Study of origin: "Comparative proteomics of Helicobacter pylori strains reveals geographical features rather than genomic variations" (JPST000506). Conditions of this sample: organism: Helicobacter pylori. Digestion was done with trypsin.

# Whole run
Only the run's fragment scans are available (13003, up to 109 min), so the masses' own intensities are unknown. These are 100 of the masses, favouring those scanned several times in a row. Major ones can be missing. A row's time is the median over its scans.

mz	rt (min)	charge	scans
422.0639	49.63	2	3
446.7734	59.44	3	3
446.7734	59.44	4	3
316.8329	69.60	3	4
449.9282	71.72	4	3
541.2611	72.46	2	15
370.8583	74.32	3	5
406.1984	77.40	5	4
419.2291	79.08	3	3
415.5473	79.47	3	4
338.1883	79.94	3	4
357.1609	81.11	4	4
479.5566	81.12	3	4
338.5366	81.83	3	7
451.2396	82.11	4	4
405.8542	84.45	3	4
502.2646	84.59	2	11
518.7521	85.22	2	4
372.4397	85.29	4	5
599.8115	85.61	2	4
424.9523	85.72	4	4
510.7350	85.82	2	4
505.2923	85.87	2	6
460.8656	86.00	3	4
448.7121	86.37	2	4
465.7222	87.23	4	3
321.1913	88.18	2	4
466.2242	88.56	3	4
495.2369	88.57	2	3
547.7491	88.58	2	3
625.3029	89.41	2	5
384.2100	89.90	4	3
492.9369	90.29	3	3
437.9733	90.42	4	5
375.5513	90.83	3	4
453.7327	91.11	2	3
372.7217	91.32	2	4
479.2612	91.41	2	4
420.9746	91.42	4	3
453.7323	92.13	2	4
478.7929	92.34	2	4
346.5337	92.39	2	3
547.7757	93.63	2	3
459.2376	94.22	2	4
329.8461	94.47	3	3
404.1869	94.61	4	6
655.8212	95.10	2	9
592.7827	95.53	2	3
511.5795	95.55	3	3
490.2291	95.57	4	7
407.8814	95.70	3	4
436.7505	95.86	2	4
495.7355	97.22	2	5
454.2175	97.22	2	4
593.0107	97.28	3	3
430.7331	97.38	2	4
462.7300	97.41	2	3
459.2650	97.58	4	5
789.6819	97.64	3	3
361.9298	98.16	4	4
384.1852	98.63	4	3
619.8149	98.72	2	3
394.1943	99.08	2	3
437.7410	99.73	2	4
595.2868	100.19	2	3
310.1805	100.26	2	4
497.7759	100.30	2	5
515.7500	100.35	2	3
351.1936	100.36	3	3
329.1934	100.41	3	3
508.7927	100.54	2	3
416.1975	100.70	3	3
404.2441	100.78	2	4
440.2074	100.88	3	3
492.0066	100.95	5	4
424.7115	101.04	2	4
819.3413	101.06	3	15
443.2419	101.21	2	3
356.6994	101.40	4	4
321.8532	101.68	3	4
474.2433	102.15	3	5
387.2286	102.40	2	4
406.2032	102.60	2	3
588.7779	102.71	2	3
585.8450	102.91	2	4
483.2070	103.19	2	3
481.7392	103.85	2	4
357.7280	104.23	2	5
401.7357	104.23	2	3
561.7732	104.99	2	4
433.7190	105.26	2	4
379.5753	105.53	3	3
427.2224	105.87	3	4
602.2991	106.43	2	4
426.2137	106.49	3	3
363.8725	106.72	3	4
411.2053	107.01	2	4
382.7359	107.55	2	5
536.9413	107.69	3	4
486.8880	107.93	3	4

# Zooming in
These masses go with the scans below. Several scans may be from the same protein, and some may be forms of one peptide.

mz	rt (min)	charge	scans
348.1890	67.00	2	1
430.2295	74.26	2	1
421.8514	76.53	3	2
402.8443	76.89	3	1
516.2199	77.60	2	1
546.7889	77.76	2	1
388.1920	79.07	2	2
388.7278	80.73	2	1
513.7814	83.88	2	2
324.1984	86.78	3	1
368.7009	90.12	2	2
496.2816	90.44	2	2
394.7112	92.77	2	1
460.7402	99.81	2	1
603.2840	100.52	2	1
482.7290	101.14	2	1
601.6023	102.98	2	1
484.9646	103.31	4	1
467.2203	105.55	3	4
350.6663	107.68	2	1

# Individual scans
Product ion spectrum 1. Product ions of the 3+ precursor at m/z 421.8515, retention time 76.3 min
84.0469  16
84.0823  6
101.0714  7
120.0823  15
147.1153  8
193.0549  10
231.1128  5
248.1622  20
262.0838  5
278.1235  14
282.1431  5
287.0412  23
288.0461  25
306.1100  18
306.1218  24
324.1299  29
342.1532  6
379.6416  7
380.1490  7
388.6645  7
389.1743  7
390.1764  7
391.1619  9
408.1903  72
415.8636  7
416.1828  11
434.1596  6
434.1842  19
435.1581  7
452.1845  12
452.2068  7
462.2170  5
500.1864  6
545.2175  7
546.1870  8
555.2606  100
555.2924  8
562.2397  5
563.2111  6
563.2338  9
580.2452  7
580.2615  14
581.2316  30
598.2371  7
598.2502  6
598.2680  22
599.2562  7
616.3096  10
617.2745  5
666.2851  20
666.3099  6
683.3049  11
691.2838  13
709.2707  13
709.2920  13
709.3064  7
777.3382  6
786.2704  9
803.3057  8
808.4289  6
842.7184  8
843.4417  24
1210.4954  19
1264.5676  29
Proposed sequence: (cam)-EHQEQFC(cam)TK
Match confidence: likely
Lower-ranked matches: EH(cam)QEQFC(cam)TK [long shot]
Localization is not certain.
Fragment annotation under the best match: K-NH3 immonium 84.0823 | Q immonium 101.0714 | F immonium 120.0823 | y1+ 147.1153 | y2+ 248.1622 | C(cam)T internal 262.0838 | b2-H2O+ 306.1218 | b2+ 324.1299 | y3-H2O+ 390.1764 | y3-NH3+ 391.1619 | y3+ 408.1903 | precursor-NH3+++ 416.1828 | b3-H2O+ 434.1842 | b3-NH3+ 435.1581 | b3+ 452.1845 | b7-NH3++ 500.1864 | y4+ 555.2606 | b4+ 581.2316 | y5-NH3+ 666.2851 | b5-H2O+ 691.2838 | b5+ 709.2920

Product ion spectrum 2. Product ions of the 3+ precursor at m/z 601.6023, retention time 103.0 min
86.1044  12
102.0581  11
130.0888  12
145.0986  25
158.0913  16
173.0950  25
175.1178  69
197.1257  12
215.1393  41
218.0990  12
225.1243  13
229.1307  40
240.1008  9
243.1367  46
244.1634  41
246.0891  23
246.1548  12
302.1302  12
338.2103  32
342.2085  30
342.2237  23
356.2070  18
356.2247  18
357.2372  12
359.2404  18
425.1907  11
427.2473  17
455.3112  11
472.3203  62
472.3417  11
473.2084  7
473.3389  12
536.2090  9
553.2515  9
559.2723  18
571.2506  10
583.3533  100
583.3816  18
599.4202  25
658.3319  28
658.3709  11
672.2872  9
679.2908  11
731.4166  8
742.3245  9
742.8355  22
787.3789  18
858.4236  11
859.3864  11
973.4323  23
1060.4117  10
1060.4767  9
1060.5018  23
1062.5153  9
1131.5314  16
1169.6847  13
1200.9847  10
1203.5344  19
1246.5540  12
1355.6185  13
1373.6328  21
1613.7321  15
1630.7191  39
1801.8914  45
Proposed sequence: TAEQQNASDAEVSH(cam)MK
Match confidence: toss-up
Lower-ranked matches: TAEQQNASDAEVSHM(cam)K [long shot]
Localization is not certain.
Fragment annotation under the best match: y1-NH3+ 130.0888 | a2+ 145.0986 | b2+ 173.0950 | b3+ 302.1302 | y4+ 559.2723 | y5+ 658.3319 | b6+ 672.2872 | y13-H2O++ 742.3245 | y13-NH3++ 742.8355 | y6+ 787.3789 | y7+ 858.4236 | y8+ 973.4323 | y9+ 1060.4767 | y10+ 1131.5314 | y12-H2O+ 1355.6185 | y12+ 1373.6328 | y14+ 1630.7191

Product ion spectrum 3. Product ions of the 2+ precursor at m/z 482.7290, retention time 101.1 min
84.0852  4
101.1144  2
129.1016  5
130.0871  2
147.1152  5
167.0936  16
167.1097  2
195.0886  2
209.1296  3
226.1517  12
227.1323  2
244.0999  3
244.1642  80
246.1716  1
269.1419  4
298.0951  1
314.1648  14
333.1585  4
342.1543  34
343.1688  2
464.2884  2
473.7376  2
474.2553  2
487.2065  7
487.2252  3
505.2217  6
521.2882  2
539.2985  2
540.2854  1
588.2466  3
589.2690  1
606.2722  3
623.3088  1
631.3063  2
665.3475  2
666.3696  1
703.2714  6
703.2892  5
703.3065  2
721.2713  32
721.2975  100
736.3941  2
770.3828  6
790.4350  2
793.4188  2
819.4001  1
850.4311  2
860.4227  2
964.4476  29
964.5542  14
Proposed sequence: (cam)-HFYTDPK
Match confidence: toss-up
Lower-ranked matches: H(cam)FYTDPK [long shot]
Localization is not certain.
Fragment annotation under the best match: y1-H2O+ 129.1016 | y1-NH3+ 130.0871 | y1+ 147.1152 | a1+ 167.0936 | b1+ 195.0886 | y2+ 244.1642 | a2+ 314.1648 | b2+ 342.1543 | b3-H2O+ 487.2065 | b3+ 505.2217 | b4-H2O+ 588.2466 | b4+ 606.2722 | y5+ 623.3088 | b5-H2O+ 703.2892 | b5+ 721.2975 | y6+ 770.3828

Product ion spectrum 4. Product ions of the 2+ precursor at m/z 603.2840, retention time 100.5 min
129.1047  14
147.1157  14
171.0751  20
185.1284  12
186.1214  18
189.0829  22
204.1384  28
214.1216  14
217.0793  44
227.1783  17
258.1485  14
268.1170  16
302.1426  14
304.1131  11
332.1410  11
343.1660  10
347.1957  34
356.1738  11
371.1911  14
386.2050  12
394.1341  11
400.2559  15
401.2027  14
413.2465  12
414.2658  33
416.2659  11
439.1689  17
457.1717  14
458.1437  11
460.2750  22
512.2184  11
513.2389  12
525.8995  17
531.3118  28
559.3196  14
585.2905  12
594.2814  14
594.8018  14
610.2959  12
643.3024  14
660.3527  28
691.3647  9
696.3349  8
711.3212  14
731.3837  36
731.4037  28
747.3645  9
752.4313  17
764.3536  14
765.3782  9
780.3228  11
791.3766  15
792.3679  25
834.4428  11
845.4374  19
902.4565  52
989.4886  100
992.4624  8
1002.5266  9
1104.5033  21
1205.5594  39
Proposed sequence: TDSGNAEAIAEK
Match confidence: near certain
Lower-ranked matches: none
Fragment annotation: y1+ 147.1157 | AI internal 185.1284 | b2+ 217.0793 | y2-H2O+ 258.1485 | b3+ 304.1131 | y3+ 347.1957 | b5-H2O+ 457.1717 | b5-NH3+ 458.1437 | y4+ 460.2750 | y5+ 531.3118 | precursor-H2O++ 594.2814 | y6+ 660.3527 | y7+ 731.3837 | y8+ 845.4374 | y9+ 902.4565 | y10+ 989.4886 | y11+ 1104.5033 | precursor+ 1205.5594

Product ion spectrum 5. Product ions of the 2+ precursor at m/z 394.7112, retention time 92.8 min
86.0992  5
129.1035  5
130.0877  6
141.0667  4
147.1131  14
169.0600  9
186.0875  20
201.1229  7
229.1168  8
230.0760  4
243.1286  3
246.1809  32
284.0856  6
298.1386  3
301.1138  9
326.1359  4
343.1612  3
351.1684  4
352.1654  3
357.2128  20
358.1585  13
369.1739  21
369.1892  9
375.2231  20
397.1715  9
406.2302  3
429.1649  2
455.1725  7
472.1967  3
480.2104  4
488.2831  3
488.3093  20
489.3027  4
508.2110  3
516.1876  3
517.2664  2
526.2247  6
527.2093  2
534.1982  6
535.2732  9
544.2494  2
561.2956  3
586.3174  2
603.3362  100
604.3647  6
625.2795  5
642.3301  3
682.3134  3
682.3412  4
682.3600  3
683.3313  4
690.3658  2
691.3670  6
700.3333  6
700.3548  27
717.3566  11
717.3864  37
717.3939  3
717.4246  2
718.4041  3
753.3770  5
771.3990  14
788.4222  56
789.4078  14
Proposed sequence: ANDLEVK
Match confidence: near certain
Lower-ranked matches: none
Fragment annotation: y1-H2O+ 129.1035 | y1-NH3+ 130.0877 | y1+ 147.1131 | b2-NH3+ 169.0600 | b2+ 186.0875 | DL-CO internal 201.1229 | DL internal 229.1168 | ND internal 230.0760 | y2+ 246.1809 | b3-NH3+ 284.0856 | b3+ 301.1138 | NDL internal 343.1612 | y3-H2O+ 357.2128 | DLE internal 358.1585 | y3+ 375.2231 | b4-NH3+ 397.1715 | y4+ 488.3093 | y5-NH3+ 586.3174 | y5+ 603.3362 | b6-NH3+ 625.2795 | y6-NH3+ 700.3548 | y6+ 717.3864

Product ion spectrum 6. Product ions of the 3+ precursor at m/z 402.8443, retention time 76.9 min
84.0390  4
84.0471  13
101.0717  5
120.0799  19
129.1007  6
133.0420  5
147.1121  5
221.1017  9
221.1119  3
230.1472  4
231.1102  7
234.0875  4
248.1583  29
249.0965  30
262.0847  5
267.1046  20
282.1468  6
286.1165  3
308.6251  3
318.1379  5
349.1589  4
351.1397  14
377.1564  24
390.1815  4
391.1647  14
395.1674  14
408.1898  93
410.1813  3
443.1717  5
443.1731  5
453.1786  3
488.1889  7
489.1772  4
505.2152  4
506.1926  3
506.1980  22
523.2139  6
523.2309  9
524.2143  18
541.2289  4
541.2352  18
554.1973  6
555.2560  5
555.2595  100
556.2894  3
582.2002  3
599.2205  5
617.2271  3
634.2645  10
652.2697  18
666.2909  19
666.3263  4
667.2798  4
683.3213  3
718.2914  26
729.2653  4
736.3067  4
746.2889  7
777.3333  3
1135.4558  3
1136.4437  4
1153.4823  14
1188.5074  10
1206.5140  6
Proposed sequence: EHQEQFC(cam)TK
Match confidence: near certain
Lower-ranked matches: none
Fragment annotation: Q immonium 101.0717 | F immonium 120.0799 | y1-H2O+ 129.1007 | C(cam) immonium 133.0420 | y1+ 147.1121 | y2-H2O+ 230.1472 | y2+ 248.1583 | b2-H2O+ 249.0965 | C(cam)T internal 262.0847 | b2+ 267.1046 | b3-H2O+ 377.1564 | y3-H2O+ 390.1815 | y3-NH3+ 391.1647 | b3+ 395.1674 | y3+ 408.1898 | b4-H2O+ 506.1980 | b4+ 524.2143 | y4+ 555.2595 | b5-H2O+ 634.2645 | b5+ 652.2697 | y5-NH3+ 666.2909 | y5+ 683.3213 | precursor+ 1206.5140

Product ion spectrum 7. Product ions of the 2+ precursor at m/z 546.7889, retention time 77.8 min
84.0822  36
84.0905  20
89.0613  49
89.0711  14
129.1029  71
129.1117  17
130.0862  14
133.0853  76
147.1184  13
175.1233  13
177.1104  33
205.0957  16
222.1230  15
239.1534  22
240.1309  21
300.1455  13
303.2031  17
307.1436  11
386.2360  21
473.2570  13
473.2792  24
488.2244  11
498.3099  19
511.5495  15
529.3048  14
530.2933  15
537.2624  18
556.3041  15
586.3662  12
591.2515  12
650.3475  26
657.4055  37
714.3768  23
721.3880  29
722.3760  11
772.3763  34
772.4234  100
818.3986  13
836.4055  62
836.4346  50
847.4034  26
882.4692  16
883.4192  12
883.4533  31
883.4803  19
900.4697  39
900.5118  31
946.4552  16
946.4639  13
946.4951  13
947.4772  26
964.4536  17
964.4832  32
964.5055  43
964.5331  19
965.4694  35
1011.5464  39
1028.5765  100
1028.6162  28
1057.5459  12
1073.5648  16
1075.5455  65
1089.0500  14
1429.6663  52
Proposed sequence: KQDALSM(ox)GVK
Match confidence: near certain
Lower-ranked matches: none
Fragment annotation: y1-H2O+ 129.1029 | y1-NH3+ 130.0862 | b2-H2O+ 239.1534 | b2-NH3+ 240.1309 | y3+ 303.2031 | y4-CH4SO+ 386.2360 | y5+ 537.2624 | b5+ 556.3041 | y6+ 650.3475 | y7+ 721.3880 | b7-H2O+ 772.3763 | y8-H2O+ 818.3986 | y8+ 836.4055 | b8+ 847.4034 | b9-CH4SO+ 882.4692 | y9-CH4SO+ 900.4697 | b9+ 946.4639 | y9+ 964.4832

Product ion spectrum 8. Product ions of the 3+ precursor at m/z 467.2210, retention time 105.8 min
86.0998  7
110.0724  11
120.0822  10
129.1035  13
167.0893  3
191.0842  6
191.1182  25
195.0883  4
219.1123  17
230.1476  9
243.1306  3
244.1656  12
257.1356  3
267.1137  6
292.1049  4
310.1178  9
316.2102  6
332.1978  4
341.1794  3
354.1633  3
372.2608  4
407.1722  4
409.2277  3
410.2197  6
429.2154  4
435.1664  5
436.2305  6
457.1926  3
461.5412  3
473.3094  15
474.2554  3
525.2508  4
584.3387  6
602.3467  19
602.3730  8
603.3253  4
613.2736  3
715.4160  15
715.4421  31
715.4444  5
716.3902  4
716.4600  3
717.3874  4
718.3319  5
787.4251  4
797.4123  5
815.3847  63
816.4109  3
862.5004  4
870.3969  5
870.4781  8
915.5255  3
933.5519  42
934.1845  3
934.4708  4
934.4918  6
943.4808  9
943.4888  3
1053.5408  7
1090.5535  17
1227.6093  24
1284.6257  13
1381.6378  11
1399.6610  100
Proposed sequence: DGHFKPH(cam)DFSR
Match confidence: toss-up
Lower-ranked matches: DGHFKPHD(cam)FSR [long shot]
Localization is not certain.
Fragment annotation under the best match: H immonium 110.0724 | F immonium 120.0822 | b3-H2O+ 292.1049 | b3+ 310.1178 | PH(cam)D internal 407.1722 | y3+ 409.2277 | b4+ 457.1926 | b10++ 613.2736 | y5+ 718.3319 | y6+ 815.3847 | y7+ 943.4808 | y8+ 1090.5535 | y9+ 1227.6093 | y10+ 1284.6257 | precursor+ 1399.6610

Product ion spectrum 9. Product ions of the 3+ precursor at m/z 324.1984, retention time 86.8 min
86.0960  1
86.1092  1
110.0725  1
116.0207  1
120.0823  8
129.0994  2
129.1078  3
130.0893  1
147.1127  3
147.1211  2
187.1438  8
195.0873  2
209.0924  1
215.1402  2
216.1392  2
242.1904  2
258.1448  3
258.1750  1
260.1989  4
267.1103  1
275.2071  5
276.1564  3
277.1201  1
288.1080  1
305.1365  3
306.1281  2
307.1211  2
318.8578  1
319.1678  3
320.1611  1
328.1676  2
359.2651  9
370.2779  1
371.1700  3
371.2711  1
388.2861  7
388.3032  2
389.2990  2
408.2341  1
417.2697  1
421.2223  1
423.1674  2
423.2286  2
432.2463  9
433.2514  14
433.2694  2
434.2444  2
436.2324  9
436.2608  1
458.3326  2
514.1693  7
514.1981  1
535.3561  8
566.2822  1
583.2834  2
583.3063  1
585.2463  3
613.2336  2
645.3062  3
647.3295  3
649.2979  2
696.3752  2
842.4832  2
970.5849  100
Proposed sequence: HGQLFIKK
Match confidence: near certain
Lower-ranked matches: none
Fragment annotation: L/I immonium 86.0960 | H immonium 110.0725 | F immonium 120.0823 | y1+ 147.1127 | b2+ 195.0873 | y2+ 275.2071 | b3-H2O+ 305.1365 | y3-H2O+ 370.2779 | y3-NH3+ 371.2711 | y3+ 388.2861 | a4+ 408.2341 | y7++ 417.2697 | b4+ 436.2324 | y4+ 535.3561 | b5-NH3+ 566.2822 | b5+ 583.3063 | b6+ 696.3752 | precursor+ 970.5849

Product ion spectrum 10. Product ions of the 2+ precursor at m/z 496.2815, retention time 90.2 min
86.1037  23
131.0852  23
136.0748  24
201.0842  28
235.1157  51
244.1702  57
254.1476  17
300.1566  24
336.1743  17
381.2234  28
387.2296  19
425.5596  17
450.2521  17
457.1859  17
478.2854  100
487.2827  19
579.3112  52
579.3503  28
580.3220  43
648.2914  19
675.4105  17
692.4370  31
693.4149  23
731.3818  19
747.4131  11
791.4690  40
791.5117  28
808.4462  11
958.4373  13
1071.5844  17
Proposed sequence: EAVLTPHPK
Match confidence: very likely
Lower-ranked matches: none
Fragment annotation: b2+ 201.0842 | y2+ 244.1702 | b3+ 300.1566 | y3+ 381.2234 | y7-H2O++ 387.2296 | y4+ 478.2854 | precursor-H2O++ 487.2827 | y7+ 791.4690

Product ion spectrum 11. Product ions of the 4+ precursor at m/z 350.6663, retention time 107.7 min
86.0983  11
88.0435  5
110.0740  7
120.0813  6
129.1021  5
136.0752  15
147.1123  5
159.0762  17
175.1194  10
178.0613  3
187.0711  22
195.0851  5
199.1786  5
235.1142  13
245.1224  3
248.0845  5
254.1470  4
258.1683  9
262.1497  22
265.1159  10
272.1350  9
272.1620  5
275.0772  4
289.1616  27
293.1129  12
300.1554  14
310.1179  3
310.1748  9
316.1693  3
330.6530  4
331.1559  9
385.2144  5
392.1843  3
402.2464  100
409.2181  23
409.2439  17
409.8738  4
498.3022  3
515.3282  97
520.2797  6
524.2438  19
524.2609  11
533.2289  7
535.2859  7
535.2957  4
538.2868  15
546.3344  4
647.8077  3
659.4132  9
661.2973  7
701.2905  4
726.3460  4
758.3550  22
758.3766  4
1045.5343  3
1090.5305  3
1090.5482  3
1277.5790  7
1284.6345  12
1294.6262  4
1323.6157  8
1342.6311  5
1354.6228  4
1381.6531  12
Proposed sequence: DGHFK(cam)PHDFSR
Match confidence: long shot
Lower-ranked matches: (cam)-DGHFKPHDFSR [long shot]; DGH(cam)FKPHDFSR [long shot]
Localization is not certain.
Fragment annotation under the best match: H immonium 110.0740 | F immonium 120.0813 | y1+ 175.1194 | y2-NH3+ 245.1224 | y2+ 262.1497 | b3+ 310.1179 | y5++ 331.1559 | y3+ 409.2181 | y9+++ 409.8738 | y4+ 524.2438 | y5+ 661.2973 | y6+ 758.3550 | y8+ 1090.5482 | y10+ 1284.6345

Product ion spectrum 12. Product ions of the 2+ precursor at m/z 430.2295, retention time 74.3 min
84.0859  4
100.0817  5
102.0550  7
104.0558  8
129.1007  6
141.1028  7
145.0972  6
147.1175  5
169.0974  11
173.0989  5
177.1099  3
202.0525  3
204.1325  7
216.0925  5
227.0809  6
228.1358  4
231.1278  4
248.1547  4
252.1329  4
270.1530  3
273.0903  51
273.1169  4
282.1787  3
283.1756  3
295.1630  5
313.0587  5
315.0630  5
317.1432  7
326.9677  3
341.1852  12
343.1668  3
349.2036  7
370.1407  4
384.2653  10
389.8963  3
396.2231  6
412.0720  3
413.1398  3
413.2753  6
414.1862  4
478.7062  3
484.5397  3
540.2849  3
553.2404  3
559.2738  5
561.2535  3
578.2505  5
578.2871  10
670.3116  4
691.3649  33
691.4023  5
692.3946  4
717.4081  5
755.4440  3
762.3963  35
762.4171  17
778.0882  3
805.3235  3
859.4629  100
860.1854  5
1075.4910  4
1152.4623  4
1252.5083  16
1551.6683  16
Proposed sequence: PALNDTTK
Match confidence: near certain
Lower-ranked matches: none
Fragment annotation: y1-H2O+ 129.1007 | a2+ 141.1028 | b2+ 169.0974 | b3+ 282.1787 | y3+ 349.2036 | b4+ 396.2231 | y5-NH3+ 561.2535 | y5+ 578.2871 | y6+ 691.3649 | y7+ 762.3963

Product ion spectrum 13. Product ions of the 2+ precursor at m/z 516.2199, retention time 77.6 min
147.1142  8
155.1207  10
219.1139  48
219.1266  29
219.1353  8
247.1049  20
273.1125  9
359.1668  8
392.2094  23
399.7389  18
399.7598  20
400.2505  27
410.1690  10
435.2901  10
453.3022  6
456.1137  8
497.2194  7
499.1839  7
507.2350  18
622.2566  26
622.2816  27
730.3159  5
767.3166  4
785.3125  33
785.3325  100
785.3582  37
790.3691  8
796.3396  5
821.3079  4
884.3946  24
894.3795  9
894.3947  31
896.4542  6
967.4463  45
Proposed sequence: M(ox)VYDDTSGK
Match confidence: near certain
Lower-ranked matches: none
Fragment annotation: y1+ 147.1142 | a2+ 219.1139 | b2+ 247.1049 | y4+ 392.2094 | b3+ 410.1690 | y5+ 507.2350 | y6+ 622.2566 | y7-H2O+ 767.3166 | y7+ 785.3325 | y8+ 884.3946

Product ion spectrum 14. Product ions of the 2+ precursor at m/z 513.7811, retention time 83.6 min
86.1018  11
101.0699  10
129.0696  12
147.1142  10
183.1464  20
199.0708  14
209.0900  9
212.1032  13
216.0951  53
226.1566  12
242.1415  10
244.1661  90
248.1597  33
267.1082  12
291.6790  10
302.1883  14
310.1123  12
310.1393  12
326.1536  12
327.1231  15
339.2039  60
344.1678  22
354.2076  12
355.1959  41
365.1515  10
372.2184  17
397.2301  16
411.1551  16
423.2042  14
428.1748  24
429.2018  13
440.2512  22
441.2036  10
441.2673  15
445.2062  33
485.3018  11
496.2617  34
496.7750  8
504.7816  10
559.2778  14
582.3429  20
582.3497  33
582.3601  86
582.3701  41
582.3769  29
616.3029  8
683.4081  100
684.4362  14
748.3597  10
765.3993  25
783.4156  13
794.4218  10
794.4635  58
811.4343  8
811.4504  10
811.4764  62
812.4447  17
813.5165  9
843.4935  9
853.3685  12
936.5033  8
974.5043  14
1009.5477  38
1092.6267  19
Proposed sequence: TNQTPIQPK
Match confidence: near certain
Lower-ranked matches: none
Fragment annotation: Q immonium 101.0699 | y1+ 147.1142 | b2-NH3+ 199.0708 | b2+ 216.0951 | y2-H2O+ 226.1566 | y2+ 244.1661 | y5++ 291.6790 | PIQ internal 339.2039 | y3-NH3+ 355.1959 | y3+ 372.2184 | y7-H2O++ 397.2301 | b4-NH3+ 428.1748 | QTPI internal 440.2512 | b4+ 445.2062 | y4+ 485.3018 | precursor-H2O++ 504.7816 | y5+ 582.3601 | y6+ 683.4081 | b7-H2O+ 765.3993 | y7+ 811.4764

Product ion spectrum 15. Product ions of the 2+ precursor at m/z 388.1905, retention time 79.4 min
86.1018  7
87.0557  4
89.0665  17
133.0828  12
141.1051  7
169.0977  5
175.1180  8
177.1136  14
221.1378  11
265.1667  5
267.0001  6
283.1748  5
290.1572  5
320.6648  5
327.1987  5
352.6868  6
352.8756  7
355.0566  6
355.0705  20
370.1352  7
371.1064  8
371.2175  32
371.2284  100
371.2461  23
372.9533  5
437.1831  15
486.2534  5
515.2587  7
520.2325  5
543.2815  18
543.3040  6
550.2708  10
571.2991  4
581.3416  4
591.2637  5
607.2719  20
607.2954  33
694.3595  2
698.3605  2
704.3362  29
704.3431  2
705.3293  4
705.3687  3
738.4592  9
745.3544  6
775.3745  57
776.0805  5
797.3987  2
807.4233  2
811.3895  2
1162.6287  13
Proposed sequence: APGIM(ox)DR
Match confidence: near certain
Lower-ranked matches: none
Fragment annotation: b2+ 169.0977 | y1+ 175.1180 | y3+ 437.1831 | y4+ 550.2708 | y5+ 607.2954 | y6+ 704.3362 | precursor+ 775.3745

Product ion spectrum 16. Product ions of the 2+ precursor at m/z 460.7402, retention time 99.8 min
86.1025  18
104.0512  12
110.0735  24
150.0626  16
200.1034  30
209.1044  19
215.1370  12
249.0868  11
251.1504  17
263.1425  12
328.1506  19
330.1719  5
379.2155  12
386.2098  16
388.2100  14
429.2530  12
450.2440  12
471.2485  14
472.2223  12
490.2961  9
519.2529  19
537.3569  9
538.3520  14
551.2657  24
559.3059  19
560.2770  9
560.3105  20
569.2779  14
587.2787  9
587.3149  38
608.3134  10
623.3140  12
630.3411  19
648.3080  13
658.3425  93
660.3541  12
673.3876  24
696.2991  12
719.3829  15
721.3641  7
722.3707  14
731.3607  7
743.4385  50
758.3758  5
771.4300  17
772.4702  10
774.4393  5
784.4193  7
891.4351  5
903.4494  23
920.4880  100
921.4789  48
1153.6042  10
Proposed sequence: AQLHHAIM
Match confidence: very likely
Lower-ranked matches: none
Fragment annotation: M immonium 104.0512 | H immonium 110.0735 | b2+ 200.1034 | y2+ 263.1425 | b7++ 386.2098 | LHH internal 388.2100 | b4+ 450.2440 | b5+ 587.3149 | b6+ 658.3425 | b7+ 771.4300

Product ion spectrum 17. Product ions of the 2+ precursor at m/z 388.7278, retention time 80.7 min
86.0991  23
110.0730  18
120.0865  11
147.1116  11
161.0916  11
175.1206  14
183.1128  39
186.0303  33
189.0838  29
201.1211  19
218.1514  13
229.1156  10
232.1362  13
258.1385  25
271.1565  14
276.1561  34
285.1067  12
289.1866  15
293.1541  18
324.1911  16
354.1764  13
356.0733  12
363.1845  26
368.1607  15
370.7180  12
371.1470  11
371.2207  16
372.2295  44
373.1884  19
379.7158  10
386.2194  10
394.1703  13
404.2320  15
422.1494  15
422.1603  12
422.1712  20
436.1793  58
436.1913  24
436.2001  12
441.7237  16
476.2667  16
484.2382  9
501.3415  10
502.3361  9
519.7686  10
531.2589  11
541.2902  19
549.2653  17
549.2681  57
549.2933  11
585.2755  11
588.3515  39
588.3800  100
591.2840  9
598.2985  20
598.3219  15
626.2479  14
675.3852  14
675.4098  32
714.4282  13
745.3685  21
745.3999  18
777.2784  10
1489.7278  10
Proposed sequence: TSSLVAAK
Match confidence: near certain
Lower-ranked matches: none
Fragment annotation: L/I immonium 86.0991 | y1+ 147.1116 | a2+ 161.0916 | b2+ 189.0838 | y2-NH3+ 201.1211 | y2+ 218.1514 | y3+ 289.1866 | y5+ 501.3415 | b6-H2O+ 541.2902 | y6+ 588.3800 | y7+ 675.4098

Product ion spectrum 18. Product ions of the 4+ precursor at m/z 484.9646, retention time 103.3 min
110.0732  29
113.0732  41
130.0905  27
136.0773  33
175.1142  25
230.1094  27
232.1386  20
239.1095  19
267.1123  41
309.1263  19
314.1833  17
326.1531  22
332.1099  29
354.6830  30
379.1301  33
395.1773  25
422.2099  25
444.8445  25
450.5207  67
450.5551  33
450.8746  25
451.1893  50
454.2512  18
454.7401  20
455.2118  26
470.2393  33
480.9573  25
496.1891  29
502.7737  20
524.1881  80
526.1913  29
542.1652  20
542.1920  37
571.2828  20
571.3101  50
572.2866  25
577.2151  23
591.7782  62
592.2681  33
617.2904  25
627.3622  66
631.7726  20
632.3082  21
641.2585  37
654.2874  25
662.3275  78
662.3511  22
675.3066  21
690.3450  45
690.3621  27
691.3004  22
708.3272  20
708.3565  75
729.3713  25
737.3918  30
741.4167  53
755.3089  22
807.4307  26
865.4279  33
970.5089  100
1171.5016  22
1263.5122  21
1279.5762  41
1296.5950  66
Proposed sequence: (cam)-M(ox)SSYVNC(cam)NTVHTTHGR
Match confidence: likely
Lower-ranked matches: none
Fragment annotation: H immonium 110.0732 | Y immonium 136.0773 | y2+ 232.1386 | y6++ 354.6830 | b3+ 379.1301 | y8++ 454.7401 | y4+ 470.2393 | b4-H2O+ 524.1881 | b4+ 542.1920 | y10++ 591.7782 | b5+ 641.2585 | y6-H2O+ 690.3450 | y6+ 708.3565 | b6+ 755.3089 | y7+ 807.4307 | y11-NH3+ 1279.5762 | y11+ 1296.5950

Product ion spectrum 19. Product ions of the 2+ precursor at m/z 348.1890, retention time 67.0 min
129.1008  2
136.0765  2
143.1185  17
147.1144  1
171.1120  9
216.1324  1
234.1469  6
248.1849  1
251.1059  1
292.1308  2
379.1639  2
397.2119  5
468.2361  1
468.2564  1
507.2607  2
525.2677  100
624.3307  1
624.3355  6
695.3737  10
Proposed sequence: AVGAYSK
Match confidence: near certain
Lower-ranked matches: none
Fragment annotation: y1-H2O+ 129.1008 | Y immonium 136.0765 | a2+ 143.1185 | y1+ 147.1144 | b2+ 171.1120 | y2-H2O+ 216.1324 | y2+ 234.1469 | GAY internal 292.1308 | GAYS internal 379.1639 | y3+ 397.2119 | y4+ 468.2361 | y5-H2O+ 507.2607 | y5+ 525.2677 | y6+ 624.3355 | precursor+ 695.3737

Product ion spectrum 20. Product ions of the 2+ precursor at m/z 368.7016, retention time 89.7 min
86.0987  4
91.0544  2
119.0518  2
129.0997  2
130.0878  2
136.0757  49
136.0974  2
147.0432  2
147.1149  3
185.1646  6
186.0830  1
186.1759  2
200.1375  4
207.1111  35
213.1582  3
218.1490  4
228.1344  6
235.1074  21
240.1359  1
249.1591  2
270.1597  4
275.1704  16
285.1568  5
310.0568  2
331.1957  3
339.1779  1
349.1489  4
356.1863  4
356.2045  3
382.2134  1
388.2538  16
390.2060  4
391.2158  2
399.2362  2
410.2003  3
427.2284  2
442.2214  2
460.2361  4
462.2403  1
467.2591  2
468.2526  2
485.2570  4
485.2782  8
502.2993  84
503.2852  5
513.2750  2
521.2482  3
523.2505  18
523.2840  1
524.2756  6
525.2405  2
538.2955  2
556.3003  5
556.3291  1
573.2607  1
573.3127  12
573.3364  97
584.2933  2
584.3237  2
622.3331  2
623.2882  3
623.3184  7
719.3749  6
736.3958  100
Proposed sequence: YANLGAK
Match confidence: near certain
Lower-ranked matches: none
Fragment annotation: L/I immonium 86.0987 | y1-NH3+ 130.0878 | Y immonium 136.0757 | y1+ 147.1149 | y2-H2O+ 200.1375 | a2+ 207.1111 | y2+ 218.1490 | NL internal 228.1344 | b2+ 235.1074 | y3+ 275.1704 | NLG internal 285.1568 | b3+ 349.1489 | y4+ 388.2538 | b4+ 462.2403 | y5-NH3+ 485.2782 | y5+ 502.2993 | y6-NH3+ 556.3003 | b6-NH3+ 573.2607 | y6+ 573.3364 | precursor+ 736.3958

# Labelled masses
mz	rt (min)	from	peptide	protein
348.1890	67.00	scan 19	AVGAYSK	Protease 1 (P15636) of Achromobacter lyticus, a contaminant
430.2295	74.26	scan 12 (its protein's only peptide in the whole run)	PALNDTTK	SabA N-terminal extracellular adhesion domain-containing protein (A0AB36KF49) (rests on one peptide)
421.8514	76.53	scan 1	(cam)-EHQEQFC(cam)TK (uncertain)	a variant or close relative of NAD(P)-dependent alcohol dehydrogenase (A0AAE7DUW1), if the peptide is right
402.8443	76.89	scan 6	EHQEQFC(cam)TK	a variant or close relative of NAD(P)-dependent alcohol dehydrogenase (A0AAE7DUW1)
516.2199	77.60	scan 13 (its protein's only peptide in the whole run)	M(ox)VYDDTSGK	Rhodanese-like domain-containing protein (A0A7K1P025) (rests on one peptide)
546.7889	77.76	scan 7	KQDALSM(ox)GVK	NAD(P)-dependent alcohol dehydrogenase (A0AAE7DUW1)
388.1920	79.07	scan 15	APGIM(ox)DR	atpA
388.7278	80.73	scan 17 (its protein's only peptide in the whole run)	TSSLVAAK	flgE (rests on one peptide)
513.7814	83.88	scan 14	TNQTPIQPK	DUF874 family protein (A0A7G1HNC6)
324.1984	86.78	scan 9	HGQLFIKK	DUF874 family protein (A0A7G1HNC6)
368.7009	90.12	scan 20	YANLGAK	ftsH
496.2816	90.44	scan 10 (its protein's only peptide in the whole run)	EAVLTPHPK	nnr (rests on one peptide)
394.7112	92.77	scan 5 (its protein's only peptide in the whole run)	ANDLEVK	crdA (rests on one peptide)
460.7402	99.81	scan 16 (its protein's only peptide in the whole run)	AQLHHAIM	2-oxoacid:ferredoxin oxidoreductase subunit alpha (A0ABD7CCW7) (rests on one peptide)
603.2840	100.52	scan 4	TDSGNAEAIAEK	fldA
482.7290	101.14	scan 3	(cam)-HFYTDPK (site uncertain)	NAD(P)-dependent alcohol dehydrogenase (A0AAE7DUW1)
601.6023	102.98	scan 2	TAEQQNASDAEVSH(cam)MK (uncertain)	DUF465 domain-containing protein (A0A024C2Q9), if the peptide is right
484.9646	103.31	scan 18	(cam)-M(ox)SSYVNC(cam)NTVHTTHGR (uncertain)	oorB, if the peptide is right
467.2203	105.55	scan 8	DGHFKPH(cam)DFSR (uncertain)	NAD(P)-dependent alcohol dehydrogenase (A0AAE7DUW1), if the peptide is right
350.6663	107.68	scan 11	DGHFK(cam)PHDFSR (only a guess)	NAD(P)-dependent alcohol dehydrogenase (A0AAE7DUW1), if the peptide is right

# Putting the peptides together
- Scans 3, 6 and 7: 3 peptides of NAD(P)-dependent alcohol dehydrogenase (HK440_06145, A0AAE7DUW1) or of its close relatives. Scans 1, 8 and 11 may belong here too.
- Scans 9 and 14: 2 peptides of DUF874 family protein (HPKE_03110, A0A7G1HNC6). These scans cover residues 253-260 and 287-295 of its 430 residues.